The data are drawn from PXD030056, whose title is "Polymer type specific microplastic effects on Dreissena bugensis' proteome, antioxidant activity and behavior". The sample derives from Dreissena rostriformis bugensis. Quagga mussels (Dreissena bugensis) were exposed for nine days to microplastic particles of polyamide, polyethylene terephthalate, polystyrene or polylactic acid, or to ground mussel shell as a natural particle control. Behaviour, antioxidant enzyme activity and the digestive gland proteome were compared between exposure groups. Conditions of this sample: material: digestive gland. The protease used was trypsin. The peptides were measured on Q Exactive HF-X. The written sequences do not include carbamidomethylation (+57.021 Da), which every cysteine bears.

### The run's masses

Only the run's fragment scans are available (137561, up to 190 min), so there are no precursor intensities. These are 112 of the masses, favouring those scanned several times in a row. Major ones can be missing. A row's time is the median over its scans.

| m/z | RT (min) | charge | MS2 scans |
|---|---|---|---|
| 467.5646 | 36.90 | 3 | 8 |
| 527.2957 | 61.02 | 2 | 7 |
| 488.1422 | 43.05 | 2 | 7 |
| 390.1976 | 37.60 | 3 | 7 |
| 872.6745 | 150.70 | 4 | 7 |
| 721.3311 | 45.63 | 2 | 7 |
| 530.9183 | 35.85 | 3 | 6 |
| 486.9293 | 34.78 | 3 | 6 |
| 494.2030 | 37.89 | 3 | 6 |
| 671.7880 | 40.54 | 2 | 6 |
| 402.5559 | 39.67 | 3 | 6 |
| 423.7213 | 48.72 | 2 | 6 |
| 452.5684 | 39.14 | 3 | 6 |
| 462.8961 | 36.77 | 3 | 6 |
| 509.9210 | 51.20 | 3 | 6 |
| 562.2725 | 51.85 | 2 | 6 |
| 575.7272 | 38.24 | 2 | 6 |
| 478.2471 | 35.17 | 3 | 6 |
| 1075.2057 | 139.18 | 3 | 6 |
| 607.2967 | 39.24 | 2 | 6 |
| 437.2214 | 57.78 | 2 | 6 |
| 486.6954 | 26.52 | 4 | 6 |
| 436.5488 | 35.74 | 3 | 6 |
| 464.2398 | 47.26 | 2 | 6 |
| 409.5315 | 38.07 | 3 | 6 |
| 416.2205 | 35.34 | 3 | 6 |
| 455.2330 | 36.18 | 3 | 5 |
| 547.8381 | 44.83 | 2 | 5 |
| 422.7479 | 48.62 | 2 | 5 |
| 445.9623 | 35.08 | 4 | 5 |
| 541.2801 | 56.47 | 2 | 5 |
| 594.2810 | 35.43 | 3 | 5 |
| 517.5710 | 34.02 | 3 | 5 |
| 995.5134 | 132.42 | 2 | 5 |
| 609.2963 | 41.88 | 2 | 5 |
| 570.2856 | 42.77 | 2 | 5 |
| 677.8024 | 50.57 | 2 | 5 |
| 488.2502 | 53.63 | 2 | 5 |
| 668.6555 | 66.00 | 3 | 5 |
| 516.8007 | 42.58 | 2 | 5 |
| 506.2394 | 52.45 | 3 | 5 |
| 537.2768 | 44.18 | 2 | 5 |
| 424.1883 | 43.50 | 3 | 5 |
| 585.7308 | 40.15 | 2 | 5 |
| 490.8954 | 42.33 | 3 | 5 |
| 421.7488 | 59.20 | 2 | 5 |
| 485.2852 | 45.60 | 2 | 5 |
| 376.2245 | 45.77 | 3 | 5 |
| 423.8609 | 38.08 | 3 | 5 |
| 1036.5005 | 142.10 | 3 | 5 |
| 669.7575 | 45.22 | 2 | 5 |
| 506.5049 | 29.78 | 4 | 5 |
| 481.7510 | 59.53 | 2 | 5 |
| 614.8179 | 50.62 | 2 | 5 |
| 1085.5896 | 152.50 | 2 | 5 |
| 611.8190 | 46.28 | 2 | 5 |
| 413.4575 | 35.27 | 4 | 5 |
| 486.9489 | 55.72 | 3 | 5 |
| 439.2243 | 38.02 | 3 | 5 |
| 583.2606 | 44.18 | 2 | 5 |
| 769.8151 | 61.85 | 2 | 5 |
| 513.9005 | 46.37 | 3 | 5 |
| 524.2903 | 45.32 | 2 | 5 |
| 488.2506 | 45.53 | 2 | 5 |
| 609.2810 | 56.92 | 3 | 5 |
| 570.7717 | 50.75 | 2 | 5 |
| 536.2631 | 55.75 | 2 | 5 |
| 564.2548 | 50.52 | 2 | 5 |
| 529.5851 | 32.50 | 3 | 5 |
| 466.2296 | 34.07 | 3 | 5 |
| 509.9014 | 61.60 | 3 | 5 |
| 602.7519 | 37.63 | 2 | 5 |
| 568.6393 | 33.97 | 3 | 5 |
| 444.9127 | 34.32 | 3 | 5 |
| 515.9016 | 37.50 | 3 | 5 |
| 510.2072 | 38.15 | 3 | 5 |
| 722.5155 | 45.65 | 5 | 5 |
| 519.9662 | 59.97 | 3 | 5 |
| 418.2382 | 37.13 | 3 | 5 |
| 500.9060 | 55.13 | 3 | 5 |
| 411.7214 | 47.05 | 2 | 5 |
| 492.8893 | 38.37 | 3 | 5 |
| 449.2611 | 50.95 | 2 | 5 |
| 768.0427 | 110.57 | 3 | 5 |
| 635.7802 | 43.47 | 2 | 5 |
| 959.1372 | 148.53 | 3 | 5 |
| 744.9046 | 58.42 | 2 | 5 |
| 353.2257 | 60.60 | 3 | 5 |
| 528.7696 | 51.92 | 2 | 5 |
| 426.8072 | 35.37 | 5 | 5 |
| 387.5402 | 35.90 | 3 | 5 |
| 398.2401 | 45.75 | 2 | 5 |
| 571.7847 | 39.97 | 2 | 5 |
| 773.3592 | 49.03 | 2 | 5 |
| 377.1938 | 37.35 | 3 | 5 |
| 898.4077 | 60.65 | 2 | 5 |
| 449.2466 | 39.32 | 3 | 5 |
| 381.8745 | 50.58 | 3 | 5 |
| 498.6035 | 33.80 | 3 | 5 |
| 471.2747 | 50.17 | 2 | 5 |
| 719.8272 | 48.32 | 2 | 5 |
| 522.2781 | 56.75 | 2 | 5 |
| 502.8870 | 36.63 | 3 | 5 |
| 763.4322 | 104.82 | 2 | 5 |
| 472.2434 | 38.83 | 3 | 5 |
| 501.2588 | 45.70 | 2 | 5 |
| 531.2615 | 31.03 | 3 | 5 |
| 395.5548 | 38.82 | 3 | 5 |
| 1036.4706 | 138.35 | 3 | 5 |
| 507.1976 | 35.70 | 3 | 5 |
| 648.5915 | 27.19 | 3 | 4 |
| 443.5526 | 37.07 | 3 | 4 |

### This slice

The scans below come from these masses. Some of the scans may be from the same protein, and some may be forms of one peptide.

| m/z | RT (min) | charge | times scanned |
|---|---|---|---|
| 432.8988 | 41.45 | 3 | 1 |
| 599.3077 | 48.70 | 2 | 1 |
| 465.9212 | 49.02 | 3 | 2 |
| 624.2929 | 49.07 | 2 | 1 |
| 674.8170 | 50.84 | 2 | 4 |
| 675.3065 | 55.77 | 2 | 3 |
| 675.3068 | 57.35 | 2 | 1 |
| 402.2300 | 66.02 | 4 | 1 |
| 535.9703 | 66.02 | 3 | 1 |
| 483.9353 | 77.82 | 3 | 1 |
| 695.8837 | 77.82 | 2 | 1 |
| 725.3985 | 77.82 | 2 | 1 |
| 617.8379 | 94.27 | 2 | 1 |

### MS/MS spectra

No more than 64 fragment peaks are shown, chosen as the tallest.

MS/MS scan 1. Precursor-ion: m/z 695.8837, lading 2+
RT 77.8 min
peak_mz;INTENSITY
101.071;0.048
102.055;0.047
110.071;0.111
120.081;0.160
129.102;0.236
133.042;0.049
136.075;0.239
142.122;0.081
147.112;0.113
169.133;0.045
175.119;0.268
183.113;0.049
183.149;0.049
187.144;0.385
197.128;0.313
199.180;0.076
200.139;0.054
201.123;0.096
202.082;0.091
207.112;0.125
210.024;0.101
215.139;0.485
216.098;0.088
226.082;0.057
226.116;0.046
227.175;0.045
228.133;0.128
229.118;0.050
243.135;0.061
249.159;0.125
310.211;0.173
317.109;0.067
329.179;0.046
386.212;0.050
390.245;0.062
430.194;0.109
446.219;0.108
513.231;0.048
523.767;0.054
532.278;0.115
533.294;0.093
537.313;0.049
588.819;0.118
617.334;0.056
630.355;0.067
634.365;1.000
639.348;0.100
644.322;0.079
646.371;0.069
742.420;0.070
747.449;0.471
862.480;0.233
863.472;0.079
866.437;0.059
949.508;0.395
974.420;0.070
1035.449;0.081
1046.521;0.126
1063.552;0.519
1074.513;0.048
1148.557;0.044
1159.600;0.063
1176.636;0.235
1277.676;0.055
Marked peaks:
175.119	y1
390.245	y3
537.313	y4
634.365	y5
747.449	y6
862.480	y7
949.508	y8
1063.552	y9
532.278	y9++
1176.636	y10
588.819	y10++
1277.676	y11
639.348	y11++
215.139	b2
644.322	b6
617.334	y5-NH3
1046.521	y9-NH3
523.767	y9-NH3++
1159.600	y10-NH3
197.128	b2-H2O
310.211	b3-H2O
187.144	a2
200.139	int(LN-CO)
201.123	int(DI-CO)
202.082	int(NS)
228.133	int(LN)
229.118	int(DI)
317.109	int(NSD)
329.179	int(TLN)
430.194	int(LNSD)
120.081	immonium F
Shortlist:
1. ITLNSDIPFSKR (confidence 90%)

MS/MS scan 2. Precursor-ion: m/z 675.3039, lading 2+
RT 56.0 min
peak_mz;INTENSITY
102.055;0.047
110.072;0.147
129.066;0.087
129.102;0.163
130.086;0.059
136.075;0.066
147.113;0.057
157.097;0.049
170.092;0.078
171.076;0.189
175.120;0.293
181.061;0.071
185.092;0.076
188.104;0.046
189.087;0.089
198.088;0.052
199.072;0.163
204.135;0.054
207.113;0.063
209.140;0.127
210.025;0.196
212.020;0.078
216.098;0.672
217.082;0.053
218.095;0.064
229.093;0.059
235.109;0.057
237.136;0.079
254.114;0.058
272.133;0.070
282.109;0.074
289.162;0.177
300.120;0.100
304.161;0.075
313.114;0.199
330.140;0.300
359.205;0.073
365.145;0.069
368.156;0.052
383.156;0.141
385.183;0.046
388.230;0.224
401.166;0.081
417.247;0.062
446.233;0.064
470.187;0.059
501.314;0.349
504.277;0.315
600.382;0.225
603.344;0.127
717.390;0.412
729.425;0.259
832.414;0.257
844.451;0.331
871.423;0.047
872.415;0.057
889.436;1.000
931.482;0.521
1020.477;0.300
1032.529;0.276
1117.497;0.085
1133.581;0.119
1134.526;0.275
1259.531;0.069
Marked peaks:
175.120	y1
304.161	y2
417.247	y3
504.277	y4
603.344	y5
717.390	y6
832.414	y7
889.436	y8
1020.477	y9
1134.526	y10
216.098	b2
330.140	b3
871.423	y8-H2O
872.415	y8-NH3
1117.497	y10-NH3
198.088	b2-H2O
199.072	b2-NH3
313.114	b3-NH3
188.104	a2
229.093	int(NN)
102.055	immonium E
Shortlist:
1. TNNMGN(deam)NVSLER (confidence 85%)
2. TNNMGNN(deam)VSLER (confidence 5%)
Same sequence; the site is what is uncertain.

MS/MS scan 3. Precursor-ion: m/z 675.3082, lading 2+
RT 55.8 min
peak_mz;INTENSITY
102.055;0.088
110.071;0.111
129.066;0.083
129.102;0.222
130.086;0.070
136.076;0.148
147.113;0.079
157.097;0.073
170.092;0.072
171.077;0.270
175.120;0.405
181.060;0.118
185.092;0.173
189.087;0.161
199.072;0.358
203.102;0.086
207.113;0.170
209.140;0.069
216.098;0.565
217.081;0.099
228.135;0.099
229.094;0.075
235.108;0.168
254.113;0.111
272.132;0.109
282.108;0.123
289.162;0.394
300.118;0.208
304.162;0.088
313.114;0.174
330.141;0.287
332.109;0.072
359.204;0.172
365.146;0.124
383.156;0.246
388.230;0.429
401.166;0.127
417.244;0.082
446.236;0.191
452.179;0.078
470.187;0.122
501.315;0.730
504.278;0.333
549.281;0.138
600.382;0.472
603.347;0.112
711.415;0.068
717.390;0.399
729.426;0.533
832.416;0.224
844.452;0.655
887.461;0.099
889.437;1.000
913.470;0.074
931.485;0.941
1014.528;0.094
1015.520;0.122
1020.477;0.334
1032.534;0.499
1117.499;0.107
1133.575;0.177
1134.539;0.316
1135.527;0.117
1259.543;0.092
The same precursor as scan 2 and at about the same time. Shared peaks include scan 2's y2, y3, y4, y5, y6, y7, y8 and y9.
Marked peaks:
175.120	y1
304.162	y2
417.244	y3
504.278	y4
603.347	y5
717.390	y6
832.416	y7
889.437	y8
1020.477	y9
216.098	b2
330.141	b3
1117.499	y10-NH3
199.072	b2-NH3
313.114	b3-NH3
102.055	immonium E
Shortlist:
1. TNNMGN(deam)NVSLER (confidence 98%)

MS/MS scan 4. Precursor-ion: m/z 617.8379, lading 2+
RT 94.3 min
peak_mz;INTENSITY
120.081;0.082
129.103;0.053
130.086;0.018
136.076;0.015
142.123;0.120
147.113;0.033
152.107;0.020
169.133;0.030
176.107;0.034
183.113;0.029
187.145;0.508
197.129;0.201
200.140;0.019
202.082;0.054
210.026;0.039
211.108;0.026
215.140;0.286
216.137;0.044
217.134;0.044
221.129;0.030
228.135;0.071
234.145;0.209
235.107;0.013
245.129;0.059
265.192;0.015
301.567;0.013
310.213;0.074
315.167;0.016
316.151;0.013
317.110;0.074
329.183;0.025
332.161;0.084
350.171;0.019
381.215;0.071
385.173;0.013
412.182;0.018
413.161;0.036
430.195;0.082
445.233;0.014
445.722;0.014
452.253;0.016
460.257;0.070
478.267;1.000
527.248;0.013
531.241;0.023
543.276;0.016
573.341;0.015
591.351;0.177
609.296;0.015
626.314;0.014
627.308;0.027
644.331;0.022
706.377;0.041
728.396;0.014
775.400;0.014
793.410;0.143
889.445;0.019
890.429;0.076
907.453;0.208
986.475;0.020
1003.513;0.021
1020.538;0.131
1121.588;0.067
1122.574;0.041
Compared with scan 1, this peptide measures about 156.09 Da lighter. The peaks in common include scan 1's b2 and b6. Moved by the same mass: scan 1's y4 to 381.215 (y3 here), y5 to 478.267 (y4 here), y6 to 591.351 (y5 here), y7 to 706.377 (y6 here), y8 to 793.410 (y7 here).
Marked peaks:
147.113	y1
234.145	y2
381.215	y3
478.267	y4
591.351	y5
706.377	y6
793.410	y7
907.453	y8
1020.538	y9
1121.588	y10
215.140	b2
644.331	b6
129.103	y1-H2O
130.086	y1-NH3
216.137	y2-H2O
460.257	y4-H2O
573.341	y5-H2O
775.400	y7-H2O
889.445	y8-H2O
890.429	y8-NH3
445.722	y8-NH3++
1003.513	y9-NH3
197.129	b2-H2O
310.213	b3-H2O
626.314	b6-H2O
187.145	a2
200.140	int(LN-CO)
202.082	int(NS)
217.134	int(PF-CO)
228.135	int(LN)
235.107	int(FS)
245.129	int(PF)
315.167	int(LNS)
316.151	int(SDI)
317.110	int(NSD)
329.183	int(TLN)
332.161	int(PFS)
430.195	int(LNSD)
120.081	immonium F
Shortlist:
1. ITLNSDIPFSK (confidence 99%)

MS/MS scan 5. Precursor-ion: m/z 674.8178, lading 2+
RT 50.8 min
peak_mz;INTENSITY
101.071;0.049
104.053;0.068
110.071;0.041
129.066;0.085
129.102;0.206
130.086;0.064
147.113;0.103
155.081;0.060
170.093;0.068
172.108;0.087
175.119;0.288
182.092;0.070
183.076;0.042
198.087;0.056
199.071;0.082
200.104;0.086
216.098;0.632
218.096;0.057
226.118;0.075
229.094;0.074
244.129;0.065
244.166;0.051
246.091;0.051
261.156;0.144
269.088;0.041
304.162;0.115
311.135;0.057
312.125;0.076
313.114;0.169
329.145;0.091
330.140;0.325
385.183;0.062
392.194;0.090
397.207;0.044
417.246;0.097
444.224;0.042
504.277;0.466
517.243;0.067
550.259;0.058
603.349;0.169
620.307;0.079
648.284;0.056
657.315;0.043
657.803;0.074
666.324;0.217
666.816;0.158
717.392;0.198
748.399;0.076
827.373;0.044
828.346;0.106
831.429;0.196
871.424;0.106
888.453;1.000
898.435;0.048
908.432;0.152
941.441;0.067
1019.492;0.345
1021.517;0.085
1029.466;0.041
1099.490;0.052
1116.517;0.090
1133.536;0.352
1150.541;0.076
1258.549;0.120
Relative to scan 2, this peptide measures about 0.97 Da lighter. Recurring here: that scan's b2, b3, y1, y2, y3, y4, y5 and y6. Moved by the same mass: scan 2's y7 to 831.429, y8 to 888.453, y9 to 1019.492, y10 to 1133.536.
Marked peaks:
175.119	y1
304.162	y2
417.246	y3
504.277	y4
603.349	y5
717.392	y6
831.429	y7
888.453	y8
1019.492	y9
1133.536	y10
216.098	b2
330.140	b3
871.424	y8-NH3
1116.517	y10-NH3
198.087	b2-H2O
199.071	b2-NH3
313.114	b3-NH3
218.096	int(NM-CO)
229.094	int(NN)
246.091	int(NM)
385.183	int(GNNV)
104.053	immonium M
Shortlist:
1. TNNMGNNVSLER (confidence 99%)
Probably co-isolated: QAEICKDIMNK, charge 2, m/z 675.33; its peaks: y1 147.113, b2 200.104, y2 261.156, b3 329.145, y3 392.194, y5 620.307, y6 748.399, y7 908.432, y8 1021.517

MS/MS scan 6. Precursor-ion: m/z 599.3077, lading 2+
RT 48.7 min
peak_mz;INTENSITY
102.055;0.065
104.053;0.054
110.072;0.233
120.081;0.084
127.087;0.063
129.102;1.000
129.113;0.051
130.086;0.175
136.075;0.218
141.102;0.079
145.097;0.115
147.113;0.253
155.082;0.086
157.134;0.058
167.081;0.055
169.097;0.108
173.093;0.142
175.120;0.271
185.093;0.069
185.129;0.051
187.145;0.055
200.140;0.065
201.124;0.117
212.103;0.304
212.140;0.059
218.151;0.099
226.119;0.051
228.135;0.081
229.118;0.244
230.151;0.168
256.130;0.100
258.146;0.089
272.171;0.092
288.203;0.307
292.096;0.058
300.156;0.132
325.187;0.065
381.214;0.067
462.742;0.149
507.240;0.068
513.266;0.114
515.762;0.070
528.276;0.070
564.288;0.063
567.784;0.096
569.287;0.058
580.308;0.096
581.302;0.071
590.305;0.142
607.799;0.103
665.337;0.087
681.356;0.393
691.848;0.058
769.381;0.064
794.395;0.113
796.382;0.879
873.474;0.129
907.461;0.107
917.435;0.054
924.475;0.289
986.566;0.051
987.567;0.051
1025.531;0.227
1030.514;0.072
Marked peaks:
175.120	y1
288.203	y2
580.308	y4
681.356	y5
796.382	y6
924.475	y7
462.742	y7++
1025.531	y8
513.266	y8++
173.093	b2
907.461	y7-NH3
155.082	b2-H2O
256.130	b3-H2O
145.097	a2
590.305	prec-H2O++
212.140	int(TK-H2O)
230.151	int(TK)
102.055	immonium E
129.113	immonium R
136.075	immonium Y
Shortlist:
1. ATTKDTYELR (confidence 99%)

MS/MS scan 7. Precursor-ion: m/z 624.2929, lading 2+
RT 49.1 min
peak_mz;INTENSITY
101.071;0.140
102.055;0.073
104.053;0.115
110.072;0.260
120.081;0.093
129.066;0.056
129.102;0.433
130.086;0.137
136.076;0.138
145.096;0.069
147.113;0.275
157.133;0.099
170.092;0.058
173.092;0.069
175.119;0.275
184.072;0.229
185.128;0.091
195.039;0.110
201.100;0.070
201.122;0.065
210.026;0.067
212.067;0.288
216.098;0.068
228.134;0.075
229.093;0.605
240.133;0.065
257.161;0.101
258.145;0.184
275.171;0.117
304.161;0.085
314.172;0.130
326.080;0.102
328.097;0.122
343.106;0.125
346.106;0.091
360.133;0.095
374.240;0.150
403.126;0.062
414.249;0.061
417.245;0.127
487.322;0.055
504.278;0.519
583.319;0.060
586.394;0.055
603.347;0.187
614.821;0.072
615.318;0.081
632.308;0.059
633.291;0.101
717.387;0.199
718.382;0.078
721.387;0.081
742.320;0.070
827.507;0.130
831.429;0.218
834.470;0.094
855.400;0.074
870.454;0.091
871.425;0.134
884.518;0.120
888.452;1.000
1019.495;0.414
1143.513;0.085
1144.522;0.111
Compared with scan 5, this peptide measures about 101.05 Da lighter. Recurring here: scan 5's y2, y3, y4, y5, y6, y7, y8 and y9. Moved by the same mass: that scan's b3 to 229.093 (b2 here).
Marked peaks:
175.119	y1
304.161	y2
417.245	y3
504.278	y4
603.347	y5
717.387	y6
831.429	y7
888.452	y8
1019.495	y9
229.093	b2
360.133	b3
871.425	y8-NH3
212.067	b2-NH3
343.106	b3-NH3
201.100	a2
201.122	int(SL)
102.055	immonium E
104.053	immonium M
Shortlist:
1. NNMGNNVSLER (confidence 99%)

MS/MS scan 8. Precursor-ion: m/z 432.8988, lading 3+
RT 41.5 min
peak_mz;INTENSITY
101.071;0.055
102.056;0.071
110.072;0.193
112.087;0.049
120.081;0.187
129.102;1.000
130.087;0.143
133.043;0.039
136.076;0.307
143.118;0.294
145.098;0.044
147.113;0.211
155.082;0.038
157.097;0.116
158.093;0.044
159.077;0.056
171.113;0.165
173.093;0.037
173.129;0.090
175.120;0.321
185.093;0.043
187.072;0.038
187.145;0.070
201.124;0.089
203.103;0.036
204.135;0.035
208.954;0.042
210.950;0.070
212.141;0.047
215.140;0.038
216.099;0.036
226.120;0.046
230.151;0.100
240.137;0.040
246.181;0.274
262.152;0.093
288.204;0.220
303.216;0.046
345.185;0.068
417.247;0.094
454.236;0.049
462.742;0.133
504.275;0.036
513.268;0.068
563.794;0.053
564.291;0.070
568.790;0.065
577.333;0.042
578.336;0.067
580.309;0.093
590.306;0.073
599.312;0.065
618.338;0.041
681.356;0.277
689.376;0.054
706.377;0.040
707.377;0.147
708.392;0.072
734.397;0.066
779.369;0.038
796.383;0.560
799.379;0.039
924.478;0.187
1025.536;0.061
Compared with scan 6, the neutral mass is about 99.07 Da heavier. Recurring here: scan 6's y2, y4, y5, y6, y7, y7++, y8 and y8++.
Marked peaks:
175.120	y1
288.204	y2
417.247	y3
580.309	y4
681.356	y5
796.383	y6
924.478	y7
462.742	y7++
1025.536	y8
513.268	y8++
563.794	y9++
599.312	y10++
171.113	b2
158.093	y1-NH3
779.369	y6-NH3
454.236	y7-NH3++
590.306	y10-H2O++
143.118	a2
145.098	int(AT-CO)
155.082	int(AT-H2O)
173.093	int(AT)
185.093	int(TT-H2O)
203.103	int(TT)
212.141	int(TK-H2O)
230.151	int(TK)
102.056	immonium E
112.087	immonium R-NH3
136.076	immonium Y
564.291	y9++ isotope
Shortlist:
1. VATTKDTYELR (confidence 99%)

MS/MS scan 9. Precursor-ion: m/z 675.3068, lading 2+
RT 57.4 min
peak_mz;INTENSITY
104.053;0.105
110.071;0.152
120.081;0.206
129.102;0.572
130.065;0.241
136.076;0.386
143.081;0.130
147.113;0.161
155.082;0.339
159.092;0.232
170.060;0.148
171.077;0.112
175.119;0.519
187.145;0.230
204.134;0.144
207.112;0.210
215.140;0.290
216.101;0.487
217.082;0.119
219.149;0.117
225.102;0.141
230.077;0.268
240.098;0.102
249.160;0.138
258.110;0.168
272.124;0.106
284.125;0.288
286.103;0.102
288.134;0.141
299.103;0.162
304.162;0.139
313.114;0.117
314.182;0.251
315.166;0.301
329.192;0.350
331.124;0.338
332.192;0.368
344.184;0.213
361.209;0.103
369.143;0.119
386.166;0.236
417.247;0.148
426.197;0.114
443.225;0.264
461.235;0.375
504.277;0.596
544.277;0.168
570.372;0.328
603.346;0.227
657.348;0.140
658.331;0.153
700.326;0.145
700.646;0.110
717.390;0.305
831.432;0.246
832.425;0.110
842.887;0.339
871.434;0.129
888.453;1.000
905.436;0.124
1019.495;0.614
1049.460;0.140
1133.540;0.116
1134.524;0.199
The same precursor as scan 3, but 2 min later. A modification may sit on another residue here, which would move the fragments between the two sites. The peaks in common include scan 3's y1, y2, y3, y4, y5 and y6.
Marked peaks:
175.119	y1
304.162	y2
417.247	y3
504.277	y4
603.346	y5
717.390	y6
831.432	y7
888.453	y8
1019.495	y9
1133.540	y10
217.082	b2
331.124	b3
871.434	y8-NH3
313.114	b3-H2O
104.053	immonium M
Shortlist:
1. TN(deam)NMGNNVSLER (confidence 65%)
2. TNN(deam)MGNNVSLER (confidence 35%)
Same sequence; the site is what is uncertain.

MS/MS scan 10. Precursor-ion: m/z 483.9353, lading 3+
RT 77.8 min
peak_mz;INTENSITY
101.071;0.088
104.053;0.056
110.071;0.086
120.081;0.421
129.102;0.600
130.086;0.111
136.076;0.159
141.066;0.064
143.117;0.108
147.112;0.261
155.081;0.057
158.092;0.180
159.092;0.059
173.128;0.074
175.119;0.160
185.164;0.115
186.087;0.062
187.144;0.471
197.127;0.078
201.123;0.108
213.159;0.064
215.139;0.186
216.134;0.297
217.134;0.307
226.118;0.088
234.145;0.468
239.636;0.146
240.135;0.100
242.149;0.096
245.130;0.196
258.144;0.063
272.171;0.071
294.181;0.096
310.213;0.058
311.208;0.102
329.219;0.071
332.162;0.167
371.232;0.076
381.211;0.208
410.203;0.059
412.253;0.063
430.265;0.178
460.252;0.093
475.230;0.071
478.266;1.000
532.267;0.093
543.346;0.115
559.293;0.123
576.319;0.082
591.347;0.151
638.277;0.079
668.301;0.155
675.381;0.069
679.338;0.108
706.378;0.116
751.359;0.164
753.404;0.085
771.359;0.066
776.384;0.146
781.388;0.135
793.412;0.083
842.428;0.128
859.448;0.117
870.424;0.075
Against scan 4, the neutral mass is about 215.12 Da heavier. The peaks in common include scan 4's y1, y2, y3, y4, y5, y6 and y7. Moved by the same mass: that scan's b2 to 430.265 (b4 here), b6 to 859.448 (b8 here).
Marked peaks:
147.112	y1
234.145	y2
381.211	y3
478.266	y4
239.636	y4++
591.347	y5
706.378	y6
793.412	y7
216.134	b2
329.219	b3
430.265	b4
543.346	b5
859.448	b8
129.102	y1-H2O
130.086	y1-NH3
460.252	y4-H2O
776.384	y7-NH3
311.208	b3-H2O
412.253	b4-H2O
842.428	b8-NH3
187.144	int(IT-CO)
197.127	int(IT-H2O)
215.139	int(IT)
217.134	int(PF-CO)
245.130	int(PF)
332.162	int(PFS)
120.081	immonium F
Shortlist:
1. SKITLNSDIPFSK (confidence 99%)

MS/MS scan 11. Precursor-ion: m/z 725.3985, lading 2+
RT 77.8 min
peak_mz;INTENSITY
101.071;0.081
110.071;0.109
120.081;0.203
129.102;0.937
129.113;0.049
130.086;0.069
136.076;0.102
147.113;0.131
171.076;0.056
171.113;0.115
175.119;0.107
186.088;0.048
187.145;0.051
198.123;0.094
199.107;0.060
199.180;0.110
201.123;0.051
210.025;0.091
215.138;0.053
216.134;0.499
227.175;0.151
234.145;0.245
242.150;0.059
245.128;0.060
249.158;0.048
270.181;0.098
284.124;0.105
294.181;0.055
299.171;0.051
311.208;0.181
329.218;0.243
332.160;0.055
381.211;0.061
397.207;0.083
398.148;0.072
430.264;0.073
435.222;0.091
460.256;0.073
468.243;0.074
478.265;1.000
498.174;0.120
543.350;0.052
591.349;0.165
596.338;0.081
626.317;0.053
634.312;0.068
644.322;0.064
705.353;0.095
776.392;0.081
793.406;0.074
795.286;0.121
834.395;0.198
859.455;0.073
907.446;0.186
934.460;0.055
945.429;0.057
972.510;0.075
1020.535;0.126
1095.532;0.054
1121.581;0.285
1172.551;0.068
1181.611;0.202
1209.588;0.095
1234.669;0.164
The same neutral mass as scan 10, at another charge and at about the same time. Shared peaks include scan 10's b5, b8, y1, y2, y3, y4, y5 and y7.
Marked peaks:
147.113	y1
234.145	y2
381.211	y3
478.265	y4
591.349	y5
793.406	y7
397.207	y7++
907.446	y8
1020.535	y9
1121.581	y10
1234.669	y11
216.134	b2
329.218	b3
430.264	b4
543.350	b5
859.455	b8
129.102	y1-H2O
130.086	y1-NH3
460.256	y4-H2O
198.123	b2-H2O
199.107	b2-NH3
311.208	b3-H2O
187.145	int(IT-CO)
215.138	int(IT)
245.128	int(PF)
332.160	int(PFS)
120.081	immonium F
Shortlist:
1. SKITLNSDIPFSK (confidence 99%)

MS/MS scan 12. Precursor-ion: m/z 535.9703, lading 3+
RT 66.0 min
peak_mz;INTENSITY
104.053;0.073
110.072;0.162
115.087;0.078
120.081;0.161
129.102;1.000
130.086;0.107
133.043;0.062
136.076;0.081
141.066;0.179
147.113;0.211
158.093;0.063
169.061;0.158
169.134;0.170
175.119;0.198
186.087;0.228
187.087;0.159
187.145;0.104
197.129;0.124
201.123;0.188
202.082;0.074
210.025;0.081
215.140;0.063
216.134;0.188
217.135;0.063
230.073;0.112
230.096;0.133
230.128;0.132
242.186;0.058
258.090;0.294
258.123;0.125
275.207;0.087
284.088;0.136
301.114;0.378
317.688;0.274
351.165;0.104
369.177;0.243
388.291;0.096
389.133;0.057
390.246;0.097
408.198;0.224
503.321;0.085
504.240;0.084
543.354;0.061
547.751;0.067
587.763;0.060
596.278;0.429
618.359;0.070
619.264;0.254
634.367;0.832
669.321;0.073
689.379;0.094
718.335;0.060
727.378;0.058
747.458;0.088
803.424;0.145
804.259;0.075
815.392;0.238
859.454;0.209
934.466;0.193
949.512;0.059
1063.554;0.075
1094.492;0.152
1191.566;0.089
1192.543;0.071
Relative to scan 10, this peptide measures about 156.10 Da heavier. The peaks in common include scan 10's b2, b5 and b8. Moved by the same mass, divided by the ion's charge: that scan's y2 to 390.246 (y3 here), y4 to 634.367 (y5 here), y4++ to 317.688 (y5++ here), y5 to 747.458 (y6 here), y7 to 949.512 (y8 here).
Marked peaks:
175.119	y1
390.246	y3
634.367	y5
317.688	y5++
747.458	y6
949.512	y8
1063.554	y9
216.134	b2
543.354	b5
859.454	b8
158.093	y1-NH3
120.081	immonium F
217.135	b2 isotope
Shortlist:
1. SKITLNSDIPFSKR (confidence 99%)
Probably co-isolated: ANDLPCMNADDLKK, charge 3, m/z 535.58; its peaks: y1 147.113, b2 186.087, y2 275.207, b3 301.114, y3 388.291, y4 503.321, y6 689.379, y7 803.424, y8 934.466, y9 1094.492

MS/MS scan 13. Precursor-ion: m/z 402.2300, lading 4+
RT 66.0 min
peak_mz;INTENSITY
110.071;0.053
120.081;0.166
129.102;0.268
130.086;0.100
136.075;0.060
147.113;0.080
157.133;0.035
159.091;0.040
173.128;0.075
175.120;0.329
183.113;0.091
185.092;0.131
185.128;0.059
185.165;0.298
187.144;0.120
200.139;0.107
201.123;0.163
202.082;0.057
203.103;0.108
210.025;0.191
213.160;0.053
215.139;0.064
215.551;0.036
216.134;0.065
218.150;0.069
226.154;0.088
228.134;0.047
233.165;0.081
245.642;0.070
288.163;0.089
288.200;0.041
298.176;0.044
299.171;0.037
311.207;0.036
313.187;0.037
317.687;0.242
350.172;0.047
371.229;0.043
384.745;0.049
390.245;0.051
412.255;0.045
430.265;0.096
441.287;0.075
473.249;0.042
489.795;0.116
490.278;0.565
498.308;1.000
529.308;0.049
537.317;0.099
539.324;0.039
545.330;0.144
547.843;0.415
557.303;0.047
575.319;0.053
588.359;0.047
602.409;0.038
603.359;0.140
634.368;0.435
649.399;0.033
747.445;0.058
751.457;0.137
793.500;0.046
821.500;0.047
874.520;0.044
The same neutral mass as scan 12, in a different charge state and at about the same time. The peaks in common include scan 12's b2, y1, y3, y5, y5++ and y6.
Marked peaks:
175.120	y1
390.245	y3
537.317	y4
634.368	y5
317.687	y5++
747.445	y6
288.163	y7+++
216.134	b2
430.265	b4
311.207	b3-H2O
412.255	b4-H2O
120.081	immonium F
Shortlist:
1. SKITLNSDIPFSKR (confidence 99%)

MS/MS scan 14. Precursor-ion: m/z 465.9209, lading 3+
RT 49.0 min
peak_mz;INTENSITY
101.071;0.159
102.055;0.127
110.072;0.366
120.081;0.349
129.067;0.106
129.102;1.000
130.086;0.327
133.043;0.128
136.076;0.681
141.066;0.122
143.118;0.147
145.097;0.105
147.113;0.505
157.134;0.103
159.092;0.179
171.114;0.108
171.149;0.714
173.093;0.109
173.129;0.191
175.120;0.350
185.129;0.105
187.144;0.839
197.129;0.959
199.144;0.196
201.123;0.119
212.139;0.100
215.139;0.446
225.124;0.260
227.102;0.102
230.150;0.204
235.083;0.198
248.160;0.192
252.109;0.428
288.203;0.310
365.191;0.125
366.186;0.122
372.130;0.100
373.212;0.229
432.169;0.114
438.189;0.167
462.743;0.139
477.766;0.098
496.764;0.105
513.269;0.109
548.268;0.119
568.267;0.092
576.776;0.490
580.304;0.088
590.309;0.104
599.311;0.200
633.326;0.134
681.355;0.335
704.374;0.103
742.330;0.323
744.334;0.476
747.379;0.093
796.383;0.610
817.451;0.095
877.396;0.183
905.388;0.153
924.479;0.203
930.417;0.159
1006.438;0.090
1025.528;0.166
Against scan 8, this peptide measures about 99.07 Da heavier. Recurring here: scan 8's y4, y5, y6, y7, y7++, y8, y8++ and y10++.
Marked peaks:
175.120	y1
288.203	y2
580.304	y4
681.355	y5
796.383	y6
924.479	y7
462.743	y7++
1025.528	y8
513.269	y8++
599.311	y10++
199.144	b2
590.309	y10-H2O++
171.149	a2
102.055	immonium E
136.076	immonium Y
Shortlist:
1. VVATTKDTYELR (confidence 99%)

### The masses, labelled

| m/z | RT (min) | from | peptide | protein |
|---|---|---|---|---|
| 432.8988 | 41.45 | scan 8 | VATTKDTYELR | Large ribosomal subunit protein eL22 (A0A9D4K0B8) |
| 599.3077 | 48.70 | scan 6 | ATTKDTYELR | Large ribosomal subunit protein eL22 (A0A9D4K0B8) |
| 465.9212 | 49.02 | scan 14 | VVATTKDTYELR | Large ribosomal subunit protein eL22 (A0A9D4K0B8) |
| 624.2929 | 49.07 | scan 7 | NNMGNNVSLER | Large ribosomal subunit protein eL22 (A0A9D4K0B8) |
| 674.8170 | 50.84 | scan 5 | TNNMGNNVSLER | Large ribosomal subunit protein eL22 (A0A9D4K0B8) |
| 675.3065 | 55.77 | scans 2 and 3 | TNNMGN(deam)NVSLER | Large ribosomal subunit protein eL22 (A0A9D4K0B8) |
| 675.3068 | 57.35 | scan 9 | TN(deam)NMGNNVSLER (site uncertain) | Large ribosomal subunit protein eL22 (A0A9D4K0B8) |
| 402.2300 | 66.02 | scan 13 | SKITLNSDIPFSKR | Large ribosomal subunit protein eL22 (A0A9D4K0B8) |
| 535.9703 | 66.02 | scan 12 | SKITLNSDIPFSKR | Large ribosomal subunit protein eL22 (A0A9D4K0B8) |
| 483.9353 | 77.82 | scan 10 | SKITLNSDIPFSK | Large ribosomal subunit protein eL22 (A0A9D4K0B8) |
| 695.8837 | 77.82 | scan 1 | ITLNSDIPFSKR | Large ribosomal subunit protein eL22 (A0A9D4K0B8) |
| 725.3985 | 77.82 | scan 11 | SKITLNSDIPFSK | Large ribosomal subunit protein eL22 (A0A9D4K0B8) |
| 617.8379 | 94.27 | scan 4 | ITLNSDIPFSK | Large ribosomal subunit protein eL22 (A0A9D4K0B8) |

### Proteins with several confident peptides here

- Scans 1, 2, 3, 4, 5, 6, 7, 8, 9, 10, 11, 12, 13 and 14: 9 peptides of Large ribosomal subunit protein eL22 (DPMN_129218, A0A9D4K0B8, Dreissena polymorpha). These scans cover residues 60-71, 74-87 and 108-119 of its 135 residues.